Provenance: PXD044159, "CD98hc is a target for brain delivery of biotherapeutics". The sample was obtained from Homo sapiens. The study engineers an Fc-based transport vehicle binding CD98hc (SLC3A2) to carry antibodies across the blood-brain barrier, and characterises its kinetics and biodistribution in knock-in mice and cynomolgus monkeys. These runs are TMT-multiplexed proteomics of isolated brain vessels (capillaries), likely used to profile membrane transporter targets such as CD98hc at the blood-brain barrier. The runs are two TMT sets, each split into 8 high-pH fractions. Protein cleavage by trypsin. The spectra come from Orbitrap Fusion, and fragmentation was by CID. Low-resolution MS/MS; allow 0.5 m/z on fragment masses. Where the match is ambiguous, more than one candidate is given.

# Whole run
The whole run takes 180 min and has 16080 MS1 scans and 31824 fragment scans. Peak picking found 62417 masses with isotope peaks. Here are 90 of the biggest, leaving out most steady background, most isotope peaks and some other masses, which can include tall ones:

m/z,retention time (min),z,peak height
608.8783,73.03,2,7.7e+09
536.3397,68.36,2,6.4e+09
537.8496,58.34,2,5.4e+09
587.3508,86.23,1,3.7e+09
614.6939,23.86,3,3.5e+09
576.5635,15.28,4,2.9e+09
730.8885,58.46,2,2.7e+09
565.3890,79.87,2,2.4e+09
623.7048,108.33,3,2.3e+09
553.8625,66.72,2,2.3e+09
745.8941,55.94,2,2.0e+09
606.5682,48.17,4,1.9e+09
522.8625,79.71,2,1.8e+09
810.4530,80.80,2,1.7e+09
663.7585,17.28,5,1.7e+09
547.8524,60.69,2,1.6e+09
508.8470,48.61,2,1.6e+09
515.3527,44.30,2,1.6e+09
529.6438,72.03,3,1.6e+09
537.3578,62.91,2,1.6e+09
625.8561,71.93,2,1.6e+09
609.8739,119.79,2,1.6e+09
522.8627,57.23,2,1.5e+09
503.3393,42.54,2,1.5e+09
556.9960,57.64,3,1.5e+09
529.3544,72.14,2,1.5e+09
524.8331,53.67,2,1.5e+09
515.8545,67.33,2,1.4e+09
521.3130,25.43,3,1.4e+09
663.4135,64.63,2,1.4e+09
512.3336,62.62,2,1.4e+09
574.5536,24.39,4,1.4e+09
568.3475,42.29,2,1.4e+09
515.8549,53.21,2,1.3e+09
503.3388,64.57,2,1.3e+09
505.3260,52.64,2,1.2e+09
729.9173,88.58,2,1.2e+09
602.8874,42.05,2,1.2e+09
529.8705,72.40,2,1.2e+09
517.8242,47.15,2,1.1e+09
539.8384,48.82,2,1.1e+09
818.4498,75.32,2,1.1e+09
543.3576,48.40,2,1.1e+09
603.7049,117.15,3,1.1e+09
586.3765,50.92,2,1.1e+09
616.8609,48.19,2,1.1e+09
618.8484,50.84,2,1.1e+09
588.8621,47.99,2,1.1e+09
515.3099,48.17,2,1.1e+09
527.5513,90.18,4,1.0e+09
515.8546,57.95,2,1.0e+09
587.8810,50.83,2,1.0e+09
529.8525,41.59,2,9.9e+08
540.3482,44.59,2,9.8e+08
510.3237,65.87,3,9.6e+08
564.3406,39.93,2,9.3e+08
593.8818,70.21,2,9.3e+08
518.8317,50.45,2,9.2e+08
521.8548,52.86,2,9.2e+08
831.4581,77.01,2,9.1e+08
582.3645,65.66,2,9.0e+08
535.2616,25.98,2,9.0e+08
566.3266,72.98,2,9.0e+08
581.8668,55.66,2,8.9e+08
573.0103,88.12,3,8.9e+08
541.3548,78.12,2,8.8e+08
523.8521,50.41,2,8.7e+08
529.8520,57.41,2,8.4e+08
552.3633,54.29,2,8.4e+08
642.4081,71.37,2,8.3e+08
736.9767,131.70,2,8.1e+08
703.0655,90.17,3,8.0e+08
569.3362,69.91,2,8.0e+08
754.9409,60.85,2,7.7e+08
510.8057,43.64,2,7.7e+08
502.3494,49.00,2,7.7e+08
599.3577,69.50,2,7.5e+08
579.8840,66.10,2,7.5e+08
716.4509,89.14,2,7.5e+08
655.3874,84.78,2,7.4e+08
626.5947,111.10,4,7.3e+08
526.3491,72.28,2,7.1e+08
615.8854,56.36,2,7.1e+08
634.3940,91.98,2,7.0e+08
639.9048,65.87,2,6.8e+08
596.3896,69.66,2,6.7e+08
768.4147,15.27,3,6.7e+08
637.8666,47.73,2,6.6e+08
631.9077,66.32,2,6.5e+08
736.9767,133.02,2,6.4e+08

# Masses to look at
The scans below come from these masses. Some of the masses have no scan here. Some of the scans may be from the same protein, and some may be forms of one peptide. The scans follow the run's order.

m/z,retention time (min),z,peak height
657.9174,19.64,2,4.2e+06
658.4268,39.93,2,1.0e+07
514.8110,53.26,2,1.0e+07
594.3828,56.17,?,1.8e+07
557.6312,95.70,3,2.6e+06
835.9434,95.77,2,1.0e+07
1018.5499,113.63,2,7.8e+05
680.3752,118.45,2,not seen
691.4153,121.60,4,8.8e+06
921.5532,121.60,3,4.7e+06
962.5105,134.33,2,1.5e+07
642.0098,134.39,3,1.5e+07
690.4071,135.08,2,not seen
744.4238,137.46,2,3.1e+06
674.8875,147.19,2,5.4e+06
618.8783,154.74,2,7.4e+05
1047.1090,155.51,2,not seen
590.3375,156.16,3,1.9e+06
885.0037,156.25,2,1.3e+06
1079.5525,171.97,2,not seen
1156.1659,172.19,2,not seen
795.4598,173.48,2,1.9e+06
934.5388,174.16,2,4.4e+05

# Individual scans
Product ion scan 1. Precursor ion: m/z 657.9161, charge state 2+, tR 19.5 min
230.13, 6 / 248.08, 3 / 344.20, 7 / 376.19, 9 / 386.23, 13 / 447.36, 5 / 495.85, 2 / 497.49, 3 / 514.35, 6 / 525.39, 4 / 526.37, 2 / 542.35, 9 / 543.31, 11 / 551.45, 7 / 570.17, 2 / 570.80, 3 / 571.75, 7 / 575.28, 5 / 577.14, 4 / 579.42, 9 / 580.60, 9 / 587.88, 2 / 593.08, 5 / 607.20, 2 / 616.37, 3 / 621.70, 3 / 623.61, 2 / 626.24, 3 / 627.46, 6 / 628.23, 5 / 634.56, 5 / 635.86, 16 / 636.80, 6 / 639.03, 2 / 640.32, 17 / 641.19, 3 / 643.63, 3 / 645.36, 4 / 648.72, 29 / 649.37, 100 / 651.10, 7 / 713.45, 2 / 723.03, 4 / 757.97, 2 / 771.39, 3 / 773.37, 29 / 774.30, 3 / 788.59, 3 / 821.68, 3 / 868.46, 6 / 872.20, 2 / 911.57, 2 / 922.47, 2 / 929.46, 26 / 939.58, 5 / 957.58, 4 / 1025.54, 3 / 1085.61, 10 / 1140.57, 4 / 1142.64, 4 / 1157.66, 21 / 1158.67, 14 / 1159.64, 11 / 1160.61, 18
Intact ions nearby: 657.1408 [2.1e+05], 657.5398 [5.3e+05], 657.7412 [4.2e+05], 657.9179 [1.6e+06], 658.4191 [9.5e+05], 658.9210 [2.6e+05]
Top candidate: (tmt)-RGVPTQAK(tmt)
ID confidence: 0.99
Not ruled out: nothing close
From: Transforming growth factor beta-1-induced transcript 1 protein (TGFB1I1, O43294)
Labelled peaks: y1 376.19, b1 386.23, y2 447.36, a3 514.35, b3-NH3 525.39, b3 542.35, y3 575.28, p-H2O^2 648.72, y5 773.37, y5 isotope 774.30, b6 868.46, b7-NH3 922.47, y7 929.46, b7 939.58

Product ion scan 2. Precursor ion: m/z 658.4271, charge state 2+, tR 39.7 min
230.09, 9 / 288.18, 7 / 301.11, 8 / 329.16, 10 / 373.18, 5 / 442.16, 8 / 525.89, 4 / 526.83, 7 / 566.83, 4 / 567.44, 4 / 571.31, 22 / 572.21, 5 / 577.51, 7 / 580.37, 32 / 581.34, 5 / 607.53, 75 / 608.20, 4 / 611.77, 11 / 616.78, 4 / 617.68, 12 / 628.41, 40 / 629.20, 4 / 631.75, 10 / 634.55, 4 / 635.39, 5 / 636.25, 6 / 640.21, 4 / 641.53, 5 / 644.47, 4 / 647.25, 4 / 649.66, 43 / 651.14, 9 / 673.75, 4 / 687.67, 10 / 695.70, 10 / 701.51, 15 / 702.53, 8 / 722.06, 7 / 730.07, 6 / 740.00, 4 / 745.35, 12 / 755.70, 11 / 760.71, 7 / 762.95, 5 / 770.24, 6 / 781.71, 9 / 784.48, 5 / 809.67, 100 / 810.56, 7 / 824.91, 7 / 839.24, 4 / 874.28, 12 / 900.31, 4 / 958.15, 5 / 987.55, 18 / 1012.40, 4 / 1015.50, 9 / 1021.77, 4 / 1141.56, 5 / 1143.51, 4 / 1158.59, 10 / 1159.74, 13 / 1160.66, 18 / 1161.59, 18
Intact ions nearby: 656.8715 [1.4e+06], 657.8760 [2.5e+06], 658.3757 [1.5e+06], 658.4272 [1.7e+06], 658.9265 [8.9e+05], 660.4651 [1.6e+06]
Top candidate: (tmt)-VIENVK(tmt)R
ID confidence: 0.98
Not ruled out: nothing close
From: Zinc finger SWIM domain-containing protein 8 (ZSWIM8, A7E2V4)
Labelled peaks: a1 301.11, b1 329.16, y4^2 373.18, b2 442.16, b3 571.31, b3 isotope 572.21, p-H2O^2 649.66, y4 745.35, b5 784.48, y6 987.55, b6 1141.56

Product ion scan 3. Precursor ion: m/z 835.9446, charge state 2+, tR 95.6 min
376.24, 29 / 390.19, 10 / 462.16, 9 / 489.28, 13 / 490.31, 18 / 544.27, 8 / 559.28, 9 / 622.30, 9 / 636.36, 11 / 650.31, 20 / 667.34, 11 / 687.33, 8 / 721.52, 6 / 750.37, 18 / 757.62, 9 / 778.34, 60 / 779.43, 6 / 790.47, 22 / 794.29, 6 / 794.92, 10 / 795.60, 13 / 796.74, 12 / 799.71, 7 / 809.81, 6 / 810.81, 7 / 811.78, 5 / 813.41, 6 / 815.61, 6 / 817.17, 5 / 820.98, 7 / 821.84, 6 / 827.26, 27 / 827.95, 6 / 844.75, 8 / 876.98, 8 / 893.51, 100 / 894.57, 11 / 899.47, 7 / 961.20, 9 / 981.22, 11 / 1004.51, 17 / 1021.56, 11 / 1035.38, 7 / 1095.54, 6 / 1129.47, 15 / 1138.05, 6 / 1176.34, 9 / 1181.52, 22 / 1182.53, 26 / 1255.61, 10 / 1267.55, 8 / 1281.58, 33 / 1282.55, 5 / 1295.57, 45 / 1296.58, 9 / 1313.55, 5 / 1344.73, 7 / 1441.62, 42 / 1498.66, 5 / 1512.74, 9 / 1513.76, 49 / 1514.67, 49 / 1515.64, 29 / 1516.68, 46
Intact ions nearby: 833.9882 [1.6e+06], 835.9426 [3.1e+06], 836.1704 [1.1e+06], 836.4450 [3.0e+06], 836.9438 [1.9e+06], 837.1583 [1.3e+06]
Top candidate: (tmt)-PYC(cam)QPC(cam)FLK(tmt)
ID confidence: 0.99
Not ruled out: nothing close
From: Transforming growth factor beta-1-induced transcript 1 protein (TGFB1I1, O43294)
Labelled peaks: y1 376.24, a2 462.16, y2 489.28, b2 490.31, a3 622.30, y3 636.36, b3 650.31, a4 750.37, b4 778.34, p-H2O^2 827.26, y5 893.51, y5 isotope 894.57, y6-NH3 1004.51, y6 1021.56, b6 1035.38, y7 1181.52, b7 1182.53, a8 1267.55, b8 1295.57, b8 isotope 1296.58, y8 1344.73

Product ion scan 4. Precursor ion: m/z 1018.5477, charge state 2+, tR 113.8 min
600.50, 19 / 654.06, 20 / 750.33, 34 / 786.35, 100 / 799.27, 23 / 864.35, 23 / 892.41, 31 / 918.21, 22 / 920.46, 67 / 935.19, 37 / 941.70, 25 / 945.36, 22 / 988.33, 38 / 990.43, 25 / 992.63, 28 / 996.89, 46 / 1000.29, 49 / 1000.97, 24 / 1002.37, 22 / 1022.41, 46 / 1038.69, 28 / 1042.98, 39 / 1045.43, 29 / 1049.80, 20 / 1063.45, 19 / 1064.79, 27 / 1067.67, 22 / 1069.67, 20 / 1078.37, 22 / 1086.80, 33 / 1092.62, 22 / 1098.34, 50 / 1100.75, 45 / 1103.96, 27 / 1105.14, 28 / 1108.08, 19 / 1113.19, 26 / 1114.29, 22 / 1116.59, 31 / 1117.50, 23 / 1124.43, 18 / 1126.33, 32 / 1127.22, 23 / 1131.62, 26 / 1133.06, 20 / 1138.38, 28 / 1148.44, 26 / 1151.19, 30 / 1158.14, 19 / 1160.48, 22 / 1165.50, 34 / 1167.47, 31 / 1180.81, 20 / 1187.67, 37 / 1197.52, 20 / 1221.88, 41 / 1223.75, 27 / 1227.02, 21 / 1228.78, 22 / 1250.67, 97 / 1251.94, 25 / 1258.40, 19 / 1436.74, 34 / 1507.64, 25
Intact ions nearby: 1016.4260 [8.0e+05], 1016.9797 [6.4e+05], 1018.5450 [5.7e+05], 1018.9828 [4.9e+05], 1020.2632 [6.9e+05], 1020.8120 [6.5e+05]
Top candidate: (tmt)-WLAADGTATPSLC(cam)SK(tmt)
ID confidence: 0.55
Not ruled out: nothing close
From: Zinc finger protein ZIC 4 (ZIC4, Q8N9L1), if the peptide is right
Labelled peaks: b3 600.50, b5 786.35, y6 920.46, y8 1092.62, b9 1116.59, b9 isotope 1117.50, y10 1250.67, y12 1436.74, y13 1507.64

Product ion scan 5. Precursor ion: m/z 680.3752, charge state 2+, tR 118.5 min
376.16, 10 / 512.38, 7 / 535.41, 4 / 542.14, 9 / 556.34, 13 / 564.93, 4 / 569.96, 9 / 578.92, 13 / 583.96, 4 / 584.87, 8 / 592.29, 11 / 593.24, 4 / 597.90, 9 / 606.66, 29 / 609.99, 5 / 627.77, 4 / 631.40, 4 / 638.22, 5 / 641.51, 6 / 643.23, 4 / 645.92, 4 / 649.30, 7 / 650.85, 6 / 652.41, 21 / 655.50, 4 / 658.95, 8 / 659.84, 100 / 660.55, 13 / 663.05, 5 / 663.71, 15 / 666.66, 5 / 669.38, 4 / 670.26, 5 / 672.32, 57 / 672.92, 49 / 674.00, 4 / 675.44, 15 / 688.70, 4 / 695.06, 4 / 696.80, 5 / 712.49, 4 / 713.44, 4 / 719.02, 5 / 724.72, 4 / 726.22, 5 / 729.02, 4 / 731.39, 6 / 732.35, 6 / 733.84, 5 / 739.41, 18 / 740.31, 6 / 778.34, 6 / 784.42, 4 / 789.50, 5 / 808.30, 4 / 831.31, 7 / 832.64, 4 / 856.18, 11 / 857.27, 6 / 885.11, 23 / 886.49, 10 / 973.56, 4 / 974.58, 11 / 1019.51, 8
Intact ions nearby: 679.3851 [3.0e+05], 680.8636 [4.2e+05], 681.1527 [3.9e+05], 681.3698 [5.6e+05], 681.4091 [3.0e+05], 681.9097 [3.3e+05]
Top candidate: unknown

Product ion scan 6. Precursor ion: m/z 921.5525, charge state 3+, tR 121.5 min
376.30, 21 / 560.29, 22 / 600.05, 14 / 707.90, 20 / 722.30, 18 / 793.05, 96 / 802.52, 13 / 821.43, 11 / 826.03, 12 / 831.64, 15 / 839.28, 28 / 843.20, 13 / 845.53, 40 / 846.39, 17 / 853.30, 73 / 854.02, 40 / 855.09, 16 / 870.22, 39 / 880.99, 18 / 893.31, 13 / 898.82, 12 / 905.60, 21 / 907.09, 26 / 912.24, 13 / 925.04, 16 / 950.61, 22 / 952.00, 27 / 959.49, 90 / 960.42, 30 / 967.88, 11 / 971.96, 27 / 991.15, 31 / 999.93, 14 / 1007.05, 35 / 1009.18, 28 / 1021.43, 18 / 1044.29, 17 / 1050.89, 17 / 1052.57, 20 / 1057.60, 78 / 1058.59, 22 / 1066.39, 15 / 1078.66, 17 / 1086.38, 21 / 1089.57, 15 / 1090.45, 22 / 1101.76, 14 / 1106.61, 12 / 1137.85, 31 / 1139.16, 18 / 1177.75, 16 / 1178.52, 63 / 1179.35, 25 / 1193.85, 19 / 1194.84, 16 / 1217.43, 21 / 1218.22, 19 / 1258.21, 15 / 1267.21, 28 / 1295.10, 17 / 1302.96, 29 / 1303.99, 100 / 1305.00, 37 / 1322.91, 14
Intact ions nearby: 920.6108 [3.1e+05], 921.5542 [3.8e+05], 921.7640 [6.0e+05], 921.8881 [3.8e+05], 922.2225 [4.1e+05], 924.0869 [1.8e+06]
Top candidate: (tmt)-QQVHVELDVAK(tmt)PDLTAALK(tmt)
ID confidence: 0.99
Not ruled out: nothing close
From: Glial fibrillary acidic protein (GFAP, P14136)
Labelled peaks: y1 376.30, y3 560.29, y9^2 707.90, b4 722.30, y11^2 793.05, b5 821.43, y6 845.53, y6 isotope 846.39, b11^2 853.30, y13^2 907.09, b6 or b13-H2O^2 950.61, b13^2 959.49, y14^2 971.96, b14-H2O^2 1007.05, y15^2 1021.43, y8 1057.60, y8 isotope 1058.59, y16^2 1089.57, b17^2 1137.85, y17^2 1139.16, b8 1178.52, b8 isotope 1179.35

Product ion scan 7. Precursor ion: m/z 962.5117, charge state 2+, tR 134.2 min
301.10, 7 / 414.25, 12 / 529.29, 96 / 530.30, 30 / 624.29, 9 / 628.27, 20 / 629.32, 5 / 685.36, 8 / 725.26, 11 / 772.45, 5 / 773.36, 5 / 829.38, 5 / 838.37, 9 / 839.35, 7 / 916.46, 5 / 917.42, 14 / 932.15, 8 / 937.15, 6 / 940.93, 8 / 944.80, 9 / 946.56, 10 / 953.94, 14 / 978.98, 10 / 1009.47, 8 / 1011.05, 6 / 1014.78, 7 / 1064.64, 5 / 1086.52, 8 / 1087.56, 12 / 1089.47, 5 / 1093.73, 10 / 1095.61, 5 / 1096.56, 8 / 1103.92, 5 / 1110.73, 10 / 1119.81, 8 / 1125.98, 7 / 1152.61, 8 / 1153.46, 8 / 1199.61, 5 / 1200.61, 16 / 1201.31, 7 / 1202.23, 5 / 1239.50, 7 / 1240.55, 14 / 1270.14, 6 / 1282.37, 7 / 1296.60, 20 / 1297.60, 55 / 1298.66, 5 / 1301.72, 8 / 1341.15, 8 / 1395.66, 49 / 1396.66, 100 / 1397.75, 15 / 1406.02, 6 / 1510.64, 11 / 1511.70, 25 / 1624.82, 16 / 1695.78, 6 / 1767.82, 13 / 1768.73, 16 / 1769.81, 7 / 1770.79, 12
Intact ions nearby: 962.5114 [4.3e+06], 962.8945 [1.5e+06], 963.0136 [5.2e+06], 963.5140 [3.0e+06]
Top candidate: (tmt)-ALDVGSGSGILTAC(cam)FAR
ID confidence: 0.99
Not ruled out: nothing close
From: Protein-L-isoaspartate(D-aspartate) O-methyltransferase (PCMT1, P22061)
Labelled peaks: b1 301.10, b2 414.25, b3 529.29, b3 isotope 530.30, y5 624.29, b4 628.27, b4 isotope 629.32, b5 685.36, y6 725.26, b6 772.45, b7 829.38, y7 838.37, b8 916.46, b10 1086.52, y10 1095.61, y11 1152.61, b11 1199.61, y12 1239.50, y13 1296.60, y14 1395.66, y15 1510.64

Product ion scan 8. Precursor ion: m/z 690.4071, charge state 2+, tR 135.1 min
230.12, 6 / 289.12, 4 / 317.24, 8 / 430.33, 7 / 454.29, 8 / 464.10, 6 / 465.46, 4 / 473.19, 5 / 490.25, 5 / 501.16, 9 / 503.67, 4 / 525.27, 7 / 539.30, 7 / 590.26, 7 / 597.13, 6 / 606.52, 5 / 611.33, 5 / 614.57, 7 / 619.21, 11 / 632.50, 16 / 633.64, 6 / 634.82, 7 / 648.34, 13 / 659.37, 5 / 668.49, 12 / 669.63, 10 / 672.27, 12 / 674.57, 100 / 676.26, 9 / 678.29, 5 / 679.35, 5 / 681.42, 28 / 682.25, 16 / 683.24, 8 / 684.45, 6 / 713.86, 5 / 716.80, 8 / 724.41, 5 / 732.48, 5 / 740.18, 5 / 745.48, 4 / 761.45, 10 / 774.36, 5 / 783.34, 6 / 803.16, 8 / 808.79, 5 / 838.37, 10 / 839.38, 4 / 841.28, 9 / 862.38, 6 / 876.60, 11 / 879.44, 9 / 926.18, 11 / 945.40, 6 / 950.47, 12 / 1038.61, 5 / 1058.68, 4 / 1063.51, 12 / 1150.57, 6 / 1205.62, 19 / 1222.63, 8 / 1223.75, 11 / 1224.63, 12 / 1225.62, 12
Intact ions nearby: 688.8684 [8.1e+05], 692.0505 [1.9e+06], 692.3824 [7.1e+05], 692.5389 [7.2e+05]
Top candidate: (tmt)-SIAFLTTLER
ID confidence: 0.99
Not ruled out: nothing close
From: Estradiol 17-beta-dehydrogenase 11 (HSD17B11, Q8NBQ5)
Labelled peaks: a1 289.12, b1 317.24, b2 430.33, a3 473.19, b3 or y4-NH3 501.16, y5 619.21, b4 648.34, p-H2O^2 681.42, y6 732.48, b5 761.45, y7 879.44, y8 950.47, b8-H2O 1058.68, y9 1063.51, b9 1205.62

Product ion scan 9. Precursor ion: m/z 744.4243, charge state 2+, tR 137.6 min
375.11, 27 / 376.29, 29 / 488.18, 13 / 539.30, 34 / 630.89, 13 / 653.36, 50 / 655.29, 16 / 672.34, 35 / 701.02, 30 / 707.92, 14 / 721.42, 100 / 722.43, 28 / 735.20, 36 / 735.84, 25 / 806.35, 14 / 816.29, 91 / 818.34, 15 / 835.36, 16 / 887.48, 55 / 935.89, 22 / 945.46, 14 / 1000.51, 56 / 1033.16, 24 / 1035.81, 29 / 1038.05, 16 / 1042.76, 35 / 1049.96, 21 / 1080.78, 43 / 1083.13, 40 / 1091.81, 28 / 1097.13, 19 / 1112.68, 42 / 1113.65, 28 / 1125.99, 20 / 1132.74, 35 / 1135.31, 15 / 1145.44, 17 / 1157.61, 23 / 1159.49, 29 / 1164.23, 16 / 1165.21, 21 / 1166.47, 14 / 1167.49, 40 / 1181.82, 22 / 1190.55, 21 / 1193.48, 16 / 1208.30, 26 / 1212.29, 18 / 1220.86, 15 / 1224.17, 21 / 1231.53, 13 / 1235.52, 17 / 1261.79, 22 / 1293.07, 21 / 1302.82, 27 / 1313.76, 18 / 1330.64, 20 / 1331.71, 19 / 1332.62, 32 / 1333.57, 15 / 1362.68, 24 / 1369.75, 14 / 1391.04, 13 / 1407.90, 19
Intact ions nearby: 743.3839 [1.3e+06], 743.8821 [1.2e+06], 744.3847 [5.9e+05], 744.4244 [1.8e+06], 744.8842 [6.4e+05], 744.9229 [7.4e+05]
Top candidate: NLFILAYNYK(tmt)
ID confidence: 0.99
Not ruled out: nothing close
From: Fatty acid CoA ligase Acsl3 (ACSL3, O95573)
Labelled peaks: b3 375.11, y1 376.29, b4 488.18, y2 539.30, y8^2 630.89, y3 653.36, b6-NH3 655.29, b6 672.34, p-H2O^2 735.20, y4 816.29, b7-NH3 818.34, b7 835.36, y5 887.48, y6 1000.51, b9 1112.68, y7 1113.65

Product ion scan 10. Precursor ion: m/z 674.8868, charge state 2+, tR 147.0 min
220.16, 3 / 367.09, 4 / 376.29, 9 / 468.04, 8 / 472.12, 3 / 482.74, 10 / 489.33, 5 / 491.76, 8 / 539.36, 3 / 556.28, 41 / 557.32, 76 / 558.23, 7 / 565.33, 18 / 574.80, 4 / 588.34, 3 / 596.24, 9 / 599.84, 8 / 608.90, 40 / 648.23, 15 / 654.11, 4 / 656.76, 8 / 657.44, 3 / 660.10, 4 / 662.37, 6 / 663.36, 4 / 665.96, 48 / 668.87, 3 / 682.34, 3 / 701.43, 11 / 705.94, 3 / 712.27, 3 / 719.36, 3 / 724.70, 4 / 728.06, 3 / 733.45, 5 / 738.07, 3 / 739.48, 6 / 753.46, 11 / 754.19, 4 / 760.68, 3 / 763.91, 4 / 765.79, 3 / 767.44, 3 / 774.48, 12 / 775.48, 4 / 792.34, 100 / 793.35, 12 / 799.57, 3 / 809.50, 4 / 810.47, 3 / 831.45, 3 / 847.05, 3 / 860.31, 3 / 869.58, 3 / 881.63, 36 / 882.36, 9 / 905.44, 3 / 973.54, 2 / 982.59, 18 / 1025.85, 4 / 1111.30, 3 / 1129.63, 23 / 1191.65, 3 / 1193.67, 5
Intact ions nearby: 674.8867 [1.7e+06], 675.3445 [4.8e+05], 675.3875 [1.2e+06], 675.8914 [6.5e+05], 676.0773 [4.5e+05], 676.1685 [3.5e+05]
Top candidate: (tmt)-ITIPVQTFSN
ID confidence: 0.99
Not ruled out: nothing close
From: Glial fibrillary acidic protein (GFAP, P14136)
Labelled peaks: y2 220.16, y3 367.09, y4 468.04, b3-H2O 539.36, b3 557.32, b3 isotope 558.23, y5 596.24, p-H2O^2 665.96, b5 753.46, y7 792.34, y7 isotope 793.35, b6 881.63, y8 905.44, b7 982.59, b8 1129.63

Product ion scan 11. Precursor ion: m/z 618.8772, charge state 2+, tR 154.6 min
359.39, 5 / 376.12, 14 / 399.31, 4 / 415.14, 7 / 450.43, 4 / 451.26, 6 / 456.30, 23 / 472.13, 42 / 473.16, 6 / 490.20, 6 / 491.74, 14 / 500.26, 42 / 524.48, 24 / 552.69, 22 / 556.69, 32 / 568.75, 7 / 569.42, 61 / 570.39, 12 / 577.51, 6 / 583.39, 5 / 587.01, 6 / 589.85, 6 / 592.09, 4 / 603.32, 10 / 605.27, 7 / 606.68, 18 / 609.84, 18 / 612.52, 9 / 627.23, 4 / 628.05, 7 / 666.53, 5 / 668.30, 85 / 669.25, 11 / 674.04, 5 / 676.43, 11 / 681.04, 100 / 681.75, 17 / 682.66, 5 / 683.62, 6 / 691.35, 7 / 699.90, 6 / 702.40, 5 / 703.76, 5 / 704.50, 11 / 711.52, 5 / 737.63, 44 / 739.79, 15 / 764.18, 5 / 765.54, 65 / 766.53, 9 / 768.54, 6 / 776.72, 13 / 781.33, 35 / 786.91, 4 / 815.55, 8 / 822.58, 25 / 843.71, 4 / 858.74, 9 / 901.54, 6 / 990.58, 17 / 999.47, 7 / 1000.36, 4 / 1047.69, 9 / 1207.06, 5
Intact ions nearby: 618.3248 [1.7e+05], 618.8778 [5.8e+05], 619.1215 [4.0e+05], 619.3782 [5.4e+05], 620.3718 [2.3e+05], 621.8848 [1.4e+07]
Top candidate: (tmt)-LILPVGPAGGN
ID confidence: 0.99
Not ruled out: nothing close
From: Protein-L-isoaspartate(D-aspartate) O-methyltransferase (PCMT1, P22061)
Labelled peaks: y5 415.14, b2 456.30, y6 472.13, y6 isotope 473.16, b3 569.42, b3 isotope 570.39, p-H2O^2 609.84, b4 666.53, y8 668.30, y8 isotope 669.25, b5 765.54, b5 isotope 766.53, y9 781.33, b6 822.58, b7-H2O 901.54, b8 990.58, b9 1047.69

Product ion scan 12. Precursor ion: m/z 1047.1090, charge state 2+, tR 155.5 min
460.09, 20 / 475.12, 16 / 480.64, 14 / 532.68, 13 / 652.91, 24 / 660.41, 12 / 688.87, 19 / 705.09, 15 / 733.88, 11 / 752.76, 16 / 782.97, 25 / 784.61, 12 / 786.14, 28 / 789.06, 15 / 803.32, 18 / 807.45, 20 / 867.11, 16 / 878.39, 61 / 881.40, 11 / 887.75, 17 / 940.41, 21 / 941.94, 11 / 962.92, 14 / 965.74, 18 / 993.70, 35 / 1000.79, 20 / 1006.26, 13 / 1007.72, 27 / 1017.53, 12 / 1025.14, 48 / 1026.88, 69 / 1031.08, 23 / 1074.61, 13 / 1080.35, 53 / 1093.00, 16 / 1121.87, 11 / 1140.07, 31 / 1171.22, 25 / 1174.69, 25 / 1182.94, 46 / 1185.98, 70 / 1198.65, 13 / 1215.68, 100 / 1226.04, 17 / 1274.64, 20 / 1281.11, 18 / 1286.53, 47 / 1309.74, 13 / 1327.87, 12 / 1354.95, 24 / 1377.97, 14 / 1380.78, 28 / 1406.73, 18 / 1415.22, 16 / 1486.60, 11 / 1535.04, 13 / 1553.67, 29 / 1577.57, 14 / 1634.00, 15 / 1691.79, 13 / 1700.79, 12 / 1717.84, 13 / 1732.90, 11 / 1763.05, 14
Top candidate: (tmt)-MVVTFAPVNVTTEVK(tmt)
ID confidence: 0.99
Not ruled out: nothing close
From: Elongation factor 1-alpha 1 (EEF1A1, P68104) (or a close relative)
Labelled peaks: b2 460.09, y2 475.12, b4 660.41, b5 807.45, y14^2 867.11, b6 878.39, b8 1074.61, y9-NH3 1198.65, y9 1215.68, y10 1286.53, y13 1634.00, b14-NH3 1700.79, b14 1717.84, y14 1732.90

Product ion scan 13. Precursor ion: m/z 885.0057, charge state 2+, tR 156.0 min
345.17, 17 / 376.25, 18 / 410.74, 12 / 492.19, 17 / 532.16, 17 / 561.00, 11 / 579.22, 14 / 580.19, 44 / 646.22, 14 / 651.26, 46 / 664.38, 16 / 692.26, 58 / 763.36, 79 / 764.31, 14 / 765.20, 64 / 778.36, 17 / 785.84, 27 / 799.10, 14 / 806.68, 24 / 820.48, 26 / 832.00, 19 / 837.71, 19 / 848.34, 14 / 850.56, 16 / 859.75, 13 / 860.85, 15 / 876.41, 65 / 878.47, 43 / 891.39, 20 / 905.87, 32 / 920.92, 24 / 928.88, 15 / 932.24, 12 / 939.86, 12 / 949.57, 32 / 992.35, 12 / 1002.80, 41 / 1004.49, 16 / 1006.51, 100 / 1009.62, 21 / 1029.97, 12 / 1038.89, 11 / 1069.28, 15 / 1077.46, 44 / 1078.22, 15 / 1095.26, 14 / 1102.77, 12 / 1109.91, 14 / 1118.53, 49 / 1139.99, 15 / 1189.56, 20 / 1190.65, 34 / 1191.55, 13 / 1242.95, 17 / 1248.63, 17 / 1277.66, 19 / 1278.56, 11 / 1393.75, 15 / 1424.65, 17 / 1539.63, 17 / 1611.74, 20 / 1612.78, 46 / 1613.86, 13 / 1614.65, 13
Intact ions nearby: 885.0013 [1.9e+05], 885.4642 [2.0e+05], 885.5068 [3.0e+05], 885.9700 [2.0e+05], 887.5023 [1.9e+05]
Top candidate: (tmt)-DFSLAGALNAGFK(tmt)
ID confidence: 0.99
Not ruled out: nothing close
From: Glial fibrillary acidic protein (GFAP, P14136)
Labelled peaks: b1 345.17, y1 376.25, b2 492.19, b3 579.22, y3 580.19, y4 651.26, a4 664.38, b4 692.26, b5 763.36, b5 isotope 764.31, y5 765.20, b6 820.48, p-H2O^2 876.41, y6 878.47, b7 891.39, y7 949.57, b8 1004.49, y8 1006.51, y9 1077.46, b9 1118.53, b10 1189.56, y10 1190.65, y10 isotope 1191.55, y11 1277.66, y11 isotope 1278.56, b12 1393.75, y12 1424.65

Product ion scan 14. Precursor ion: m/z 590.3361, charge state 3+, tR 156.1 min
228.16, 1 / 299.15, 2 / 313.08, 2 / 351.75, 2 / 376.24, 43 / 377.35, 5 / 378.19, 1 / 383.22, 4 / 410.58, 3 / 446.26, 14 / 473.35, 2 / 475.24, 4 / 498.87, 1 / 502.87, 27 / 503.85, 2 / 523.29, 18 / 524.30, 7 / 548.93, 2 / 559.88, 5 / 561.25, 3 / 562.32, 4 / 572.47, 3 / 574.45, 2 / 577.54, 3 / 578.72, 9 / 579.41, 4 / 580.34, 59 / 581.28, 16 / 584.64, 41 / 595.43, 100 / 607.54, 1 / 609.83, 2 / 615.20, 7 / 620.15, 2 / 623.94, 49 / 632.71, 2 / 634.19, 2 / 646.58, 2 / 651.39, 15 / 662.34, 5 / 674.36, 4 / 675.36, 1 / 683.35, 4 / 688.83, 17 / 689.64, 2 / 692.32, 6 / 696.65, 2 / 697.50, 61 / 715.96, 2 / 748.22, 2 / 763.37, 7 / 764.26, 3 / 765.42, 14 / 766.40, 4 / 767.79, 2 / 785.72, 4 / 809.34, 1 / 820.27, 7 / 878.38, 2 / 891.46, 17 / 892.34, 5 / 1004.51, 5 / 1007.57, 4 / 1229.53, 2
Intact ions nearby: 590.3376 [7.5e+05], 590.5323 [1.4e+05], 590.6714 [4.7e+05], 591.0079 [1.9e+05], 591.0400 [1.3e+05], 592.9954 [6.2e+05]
The same neutral mass as scan 13, in a different charge state and at about the same time. Recurring here: that scan's b5, b6, b7, b8, y1, y3, y4 and y5.
Top candidate: (tmt)-DFSLAGALNAGFK(tmt)
ID confidence: 0.99
Not ruled out: nothing close
From: Glial fibrillary acidic protein (GFAP, P14136)
Labelled peaks: y1 376.24, y1 isotope 377.35, y5^2 383.22, b7^2 446.26, b8^2 502.87, y2 523.29, y2 isotope 524.30, b9^2 559.88, b3-H2O 561.25, y3-H2O 562.32, y3 580.34, y3 isotope 581.28, p-H2O^3 584.64, b10^2 595.43, b11^2 623.94, y4 651.39, b4-H2O 674.36, b4-H2O isotope 675.36, b12-H2O^2 or b12-NH3^2 688.83, b4 692.32, b12^2 697.50, b5 763.37, b5 isotope 764.26, y5 765.42, y5 isotope 766.40, b6 820.27, b7 891.46, b7 isotope 892.34, b8 1004.51

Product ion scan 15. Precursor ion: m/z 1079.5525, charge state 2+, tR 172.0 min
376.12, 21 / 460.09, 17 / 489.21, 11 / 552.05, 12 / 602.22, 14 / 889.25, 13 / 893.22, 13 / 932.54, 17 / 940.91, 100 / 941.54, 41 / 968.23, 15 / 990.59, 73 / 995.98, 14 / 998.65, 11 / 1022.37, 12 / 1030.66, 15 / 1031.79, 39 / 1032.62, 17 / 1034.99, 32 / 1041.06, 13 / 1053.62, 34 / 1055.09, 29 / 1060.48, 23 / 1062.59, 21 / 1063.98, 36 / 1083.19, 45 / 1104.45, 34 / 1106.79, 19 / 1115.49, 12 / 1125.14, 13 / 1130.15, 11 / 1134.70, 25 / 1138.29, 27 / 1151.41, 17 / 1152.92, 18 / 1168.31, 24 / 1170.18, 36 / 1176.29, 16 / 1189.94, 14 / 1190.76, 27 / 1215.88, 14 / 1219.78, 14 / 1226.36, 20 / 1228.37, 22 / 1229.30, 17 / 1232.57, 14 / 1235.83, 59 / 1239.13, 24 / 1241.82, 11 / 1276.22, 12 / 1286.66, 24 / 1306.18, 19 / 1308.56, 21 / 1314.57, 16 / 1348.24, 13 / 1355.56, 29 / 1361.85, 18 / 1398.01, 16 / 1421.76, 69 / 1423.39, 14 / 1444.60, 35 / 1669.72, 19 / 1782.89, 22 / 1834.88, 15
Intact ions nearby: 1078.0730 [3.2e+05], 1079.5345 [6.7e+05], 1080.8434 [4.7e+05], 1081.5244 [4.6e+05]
Top candidate: NYPNTFWMNPQYLIK(tmt)
ID confidence: 0.99
Not ruled out: nothing close
From: Calpain-2 catalytic subunit (CAPN2, P17655)
Labelled peaks: y1 376.12, b4 or y2 489.21, y3 602.22, y13^2 940.91, y6 990.59, y7 1104.45, b9-NH3 1151.41, b9 1168.31, y8 1235.83, y9 1421.76, b13 or y11 1669.72, b14 1782.89

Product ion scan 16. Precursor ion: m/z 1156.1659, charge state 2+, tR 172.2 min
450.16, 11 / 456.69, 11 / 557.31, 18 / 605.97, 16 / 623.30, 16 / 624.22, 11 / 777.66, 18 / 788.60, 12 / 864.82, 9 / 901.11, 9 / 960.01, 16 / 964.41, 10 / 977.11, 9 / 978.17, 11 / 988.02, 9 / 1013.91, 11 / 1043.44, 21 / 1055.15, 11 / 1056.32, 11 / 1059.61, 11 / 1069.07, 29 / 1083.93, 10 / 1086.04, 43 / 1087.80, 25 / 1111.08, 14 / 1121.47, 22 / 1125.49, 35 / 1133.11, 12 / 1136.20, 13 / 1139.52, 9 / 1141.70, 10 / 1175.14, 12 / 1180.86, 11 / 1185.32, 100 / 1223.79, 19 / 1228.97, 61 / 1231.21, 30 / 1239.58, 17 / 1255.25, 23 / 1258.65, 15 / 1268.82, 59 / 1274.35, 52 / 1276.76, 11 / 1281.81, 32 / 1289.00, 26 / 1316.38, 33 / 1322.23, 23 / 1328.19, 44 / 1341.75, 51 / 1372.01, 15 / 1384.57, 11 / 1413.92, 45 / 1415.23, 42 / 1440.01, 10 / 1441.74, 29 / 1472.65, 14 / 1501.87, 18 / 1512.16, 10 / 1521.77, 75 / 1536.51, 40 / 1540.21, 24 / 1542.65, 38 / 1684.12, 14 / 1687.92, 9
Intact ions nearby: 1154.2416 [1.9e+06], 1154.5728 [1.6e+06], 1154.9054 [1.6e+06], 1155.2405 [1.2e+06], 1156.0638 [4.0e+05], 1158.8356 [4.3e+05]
Top candidate: not identified

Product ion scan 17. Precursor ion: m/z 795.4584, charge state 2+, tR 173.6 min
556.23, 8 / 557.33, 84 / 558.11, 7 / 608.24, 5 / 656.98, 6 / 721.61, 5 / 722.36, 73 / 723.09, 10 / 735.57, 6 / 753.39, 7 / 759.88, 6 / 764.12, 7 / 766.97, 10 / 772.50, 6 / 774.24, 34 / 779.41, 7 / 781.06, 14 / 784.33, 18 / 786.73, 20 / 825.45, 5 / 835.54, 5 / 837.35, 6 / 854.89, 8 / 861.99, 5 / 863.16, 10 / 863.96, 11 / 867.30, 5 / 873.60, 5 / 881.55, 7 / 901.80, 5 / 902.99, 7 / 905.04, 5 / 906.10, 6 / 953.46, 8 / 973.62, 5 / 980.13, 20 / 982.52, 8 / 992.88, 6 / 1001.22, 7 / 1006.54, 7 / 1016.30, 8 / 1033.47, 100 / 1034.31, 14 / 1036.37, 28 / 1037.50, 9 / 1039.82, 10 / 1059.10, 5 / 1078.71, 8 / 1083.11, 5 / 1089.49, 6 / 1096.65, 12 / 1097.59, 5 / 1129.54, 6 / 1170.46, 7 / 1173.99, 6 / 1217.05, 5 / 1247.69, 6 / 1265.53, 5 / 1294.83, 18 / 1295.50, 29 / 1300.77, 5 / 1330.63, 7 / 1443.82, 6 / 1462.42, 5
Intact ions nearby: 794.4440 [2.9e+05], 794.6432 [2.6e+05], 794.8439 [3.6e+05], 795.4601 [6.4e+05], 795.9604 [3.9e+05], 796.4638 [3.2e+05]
Compared with scan 10, the neutral mass is about 241.14 Da heavier. Shared peaks include that scan's b3, b5, b6 and b7. Shifted by that mass: scan 10's y3 to 608.24 (y5 here), y5 to 837.35 (y7 here), y7 to 1033.47 (y9 here).
Top candidate: (tmt)-ITIPVQTFSNLQ
ID confidence: 0.99
Not ruled out: nothing close
From: Glial fibrillary acidic protein (GFAP, P14136)
Labelled peaks: b3 557.33, y5 608.24, b5-H2O 735.57, b5 753.39, p-H2O^2 786.73, y7 837.35, b6 881.55, b7 982.52, y9 1033.47, y9 isotope 1034.31, y11 1247.69, b10 1330.63, b11 1443.82

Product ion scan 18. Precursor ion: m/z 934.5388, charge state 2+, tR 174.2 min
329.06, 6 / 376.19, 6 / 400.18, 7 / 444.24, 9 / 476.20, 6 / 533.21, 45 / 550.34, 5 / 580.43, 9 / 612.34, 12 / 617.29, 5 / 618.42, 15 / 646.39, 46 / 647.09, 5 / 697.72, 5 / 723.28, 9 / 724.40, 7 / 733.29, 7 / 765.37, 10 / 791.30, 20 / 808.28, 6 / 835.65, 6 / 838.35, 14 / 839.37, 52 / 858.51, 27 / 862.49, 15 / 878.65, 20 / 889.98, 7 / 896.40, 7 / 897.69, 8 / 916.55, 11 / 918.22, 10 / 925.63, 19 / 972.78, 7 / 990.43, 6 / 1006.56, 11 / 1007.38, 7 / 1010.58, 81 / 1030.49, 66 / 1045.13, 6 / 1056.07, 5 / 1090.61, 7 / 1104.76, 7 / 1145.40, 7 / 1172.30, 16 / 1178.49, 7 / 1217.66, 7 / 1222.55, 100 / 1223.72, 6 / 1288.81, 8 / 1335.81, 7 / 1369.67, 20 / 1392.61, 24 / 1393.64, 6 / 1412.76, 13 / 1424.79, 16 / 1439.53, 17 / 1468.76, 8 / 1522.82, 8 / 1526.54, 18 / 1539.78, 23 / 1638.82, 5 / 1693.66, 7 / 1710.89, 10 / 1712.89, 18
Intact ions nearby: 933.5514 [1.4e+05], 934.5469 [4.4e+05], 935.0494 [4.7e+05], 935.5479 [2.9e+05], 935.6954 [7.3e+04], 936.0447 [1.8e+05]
Compared with scan 13, this peptide measures about 99.07 Da heavier. Recurring here: scan 13's y1, y3, y5, y6, y8 and y12. Shifted by that mass: that scan's b1 to 444.24 (b2 here), b4 to 791.30 (b5 here), b5 to 862.49 (b6 here), b7 to 990.43 (b8 here), b9 to 1217.66 (b10 here).
Top candidate: (tmt)-VDFSLAGALNAGFK(tmt)
ID confidence: 0.99
Not ruled out: nothing close
From: Glial fibrillary acidic protein (GFAP, P14136)
Labelled peaks: y1 376.19, b2 444.24, y3 580.43, y5 765.37, b5 791.30, b6 862.49, y6 878.65, p-H2O^2 925.63, b8 990.43, y8 1006.56, y8 isotope 1007.38, b10 1217.66, b11 1288.81, y12 1424.79, y13-NH3 1522.82, y13 1539.78

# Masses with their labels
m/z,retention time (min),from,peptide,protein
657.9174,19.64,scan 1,(tmt)-RGVPTQAK(tmt),TGFB1I1
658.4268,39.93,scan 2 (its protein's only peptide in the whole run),(tmt)-VIENVK(tmt)R,ZSWIM8 (rests on one peptide)
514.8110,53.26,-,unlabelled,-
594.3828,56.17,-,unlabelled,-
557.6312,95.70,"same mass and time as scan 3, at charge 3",(tmt)-PYC(cam)QPC(cam)FLK(tmt),TGFB1I1
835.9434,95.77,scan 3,(tmt)-PYC(cam)QPC(cam)FLK(tmt),TGFB1I1
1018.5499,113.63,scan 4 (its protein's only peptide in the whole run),(tmt)-WLAADGTATPSLC(cam)SK(tmt) (uncertain),"ZIC4, if the peptide is right (rests on one peptide)"
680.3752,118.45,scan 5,unlabelled,-
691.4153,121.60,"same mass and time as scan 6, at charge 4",(tmt)-QQVHVELDVAK(tmt)PDLTAALK(tmt),GFAP
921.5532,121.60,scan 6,(tmt)-QQVHVELDVAK(tmt)PDLTAALK(tmt),GFAP
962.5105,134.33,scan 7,(tmt)-ALDVGSGSGILTAC(cam)FAR,PCMT1
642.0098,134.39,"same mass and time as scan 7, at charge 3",(tmt)-ALDVGSGSGILTAC(cam)FAR,PCMT1
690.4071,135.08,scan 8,(tmt)-SIAFLTTLER,HSD17B11
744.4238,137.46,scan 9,NLFILAYNYK(tmt),ACSL3
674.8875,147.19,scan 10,(tmt)-ITIPVQTFSN,GFAP
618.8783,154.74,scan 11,(tmt)-LILPVGPAGGN,PCMT1
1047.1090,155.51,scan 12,(tmt)-MVVTFAPVNVTTEVK(tmt),EEF1A1 (or a close relative)
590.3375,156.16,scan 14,(tmt)-DFSLAGALNAGFK(tmt),GFAP
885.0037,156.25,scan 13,(tmt)-DFSLAGALNAGFK(tmt),GFAP
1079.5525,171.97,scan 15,NYPNTFWMNPQYLIK(tmt),CAPN2
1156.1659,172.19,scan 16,unlabelled,-
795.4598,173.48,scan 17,(tmt)-ITIPVQTFSNLQ,GFAP
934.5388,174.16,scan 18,(tmt)-VDFSLAGALNAGFK(tmt),GFAP

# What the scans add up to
- Scans 1 and 3: 2 peptides of Transforming growth factor beta-1-induced transcript 1 protein (TGFB1I1, O43294). These scans cover residues 218-225 and 450-458 of its 461 residues.
- Scans 6, 10, 13, 14, 17 and 18: 5 peptides of Glial fibrillary acidic protein (GFAP, P14136). These scans cover residues 50-63, 218-236 and 377-388 of its 432 residues.
- Scans 7 and 11: 2 peptides of Protein-L-isoaspartate(D-aspartate) O-methyltransferase (PCMT1, P22061). These scans cover residues 82-98 and 179-189 of its 227 residues.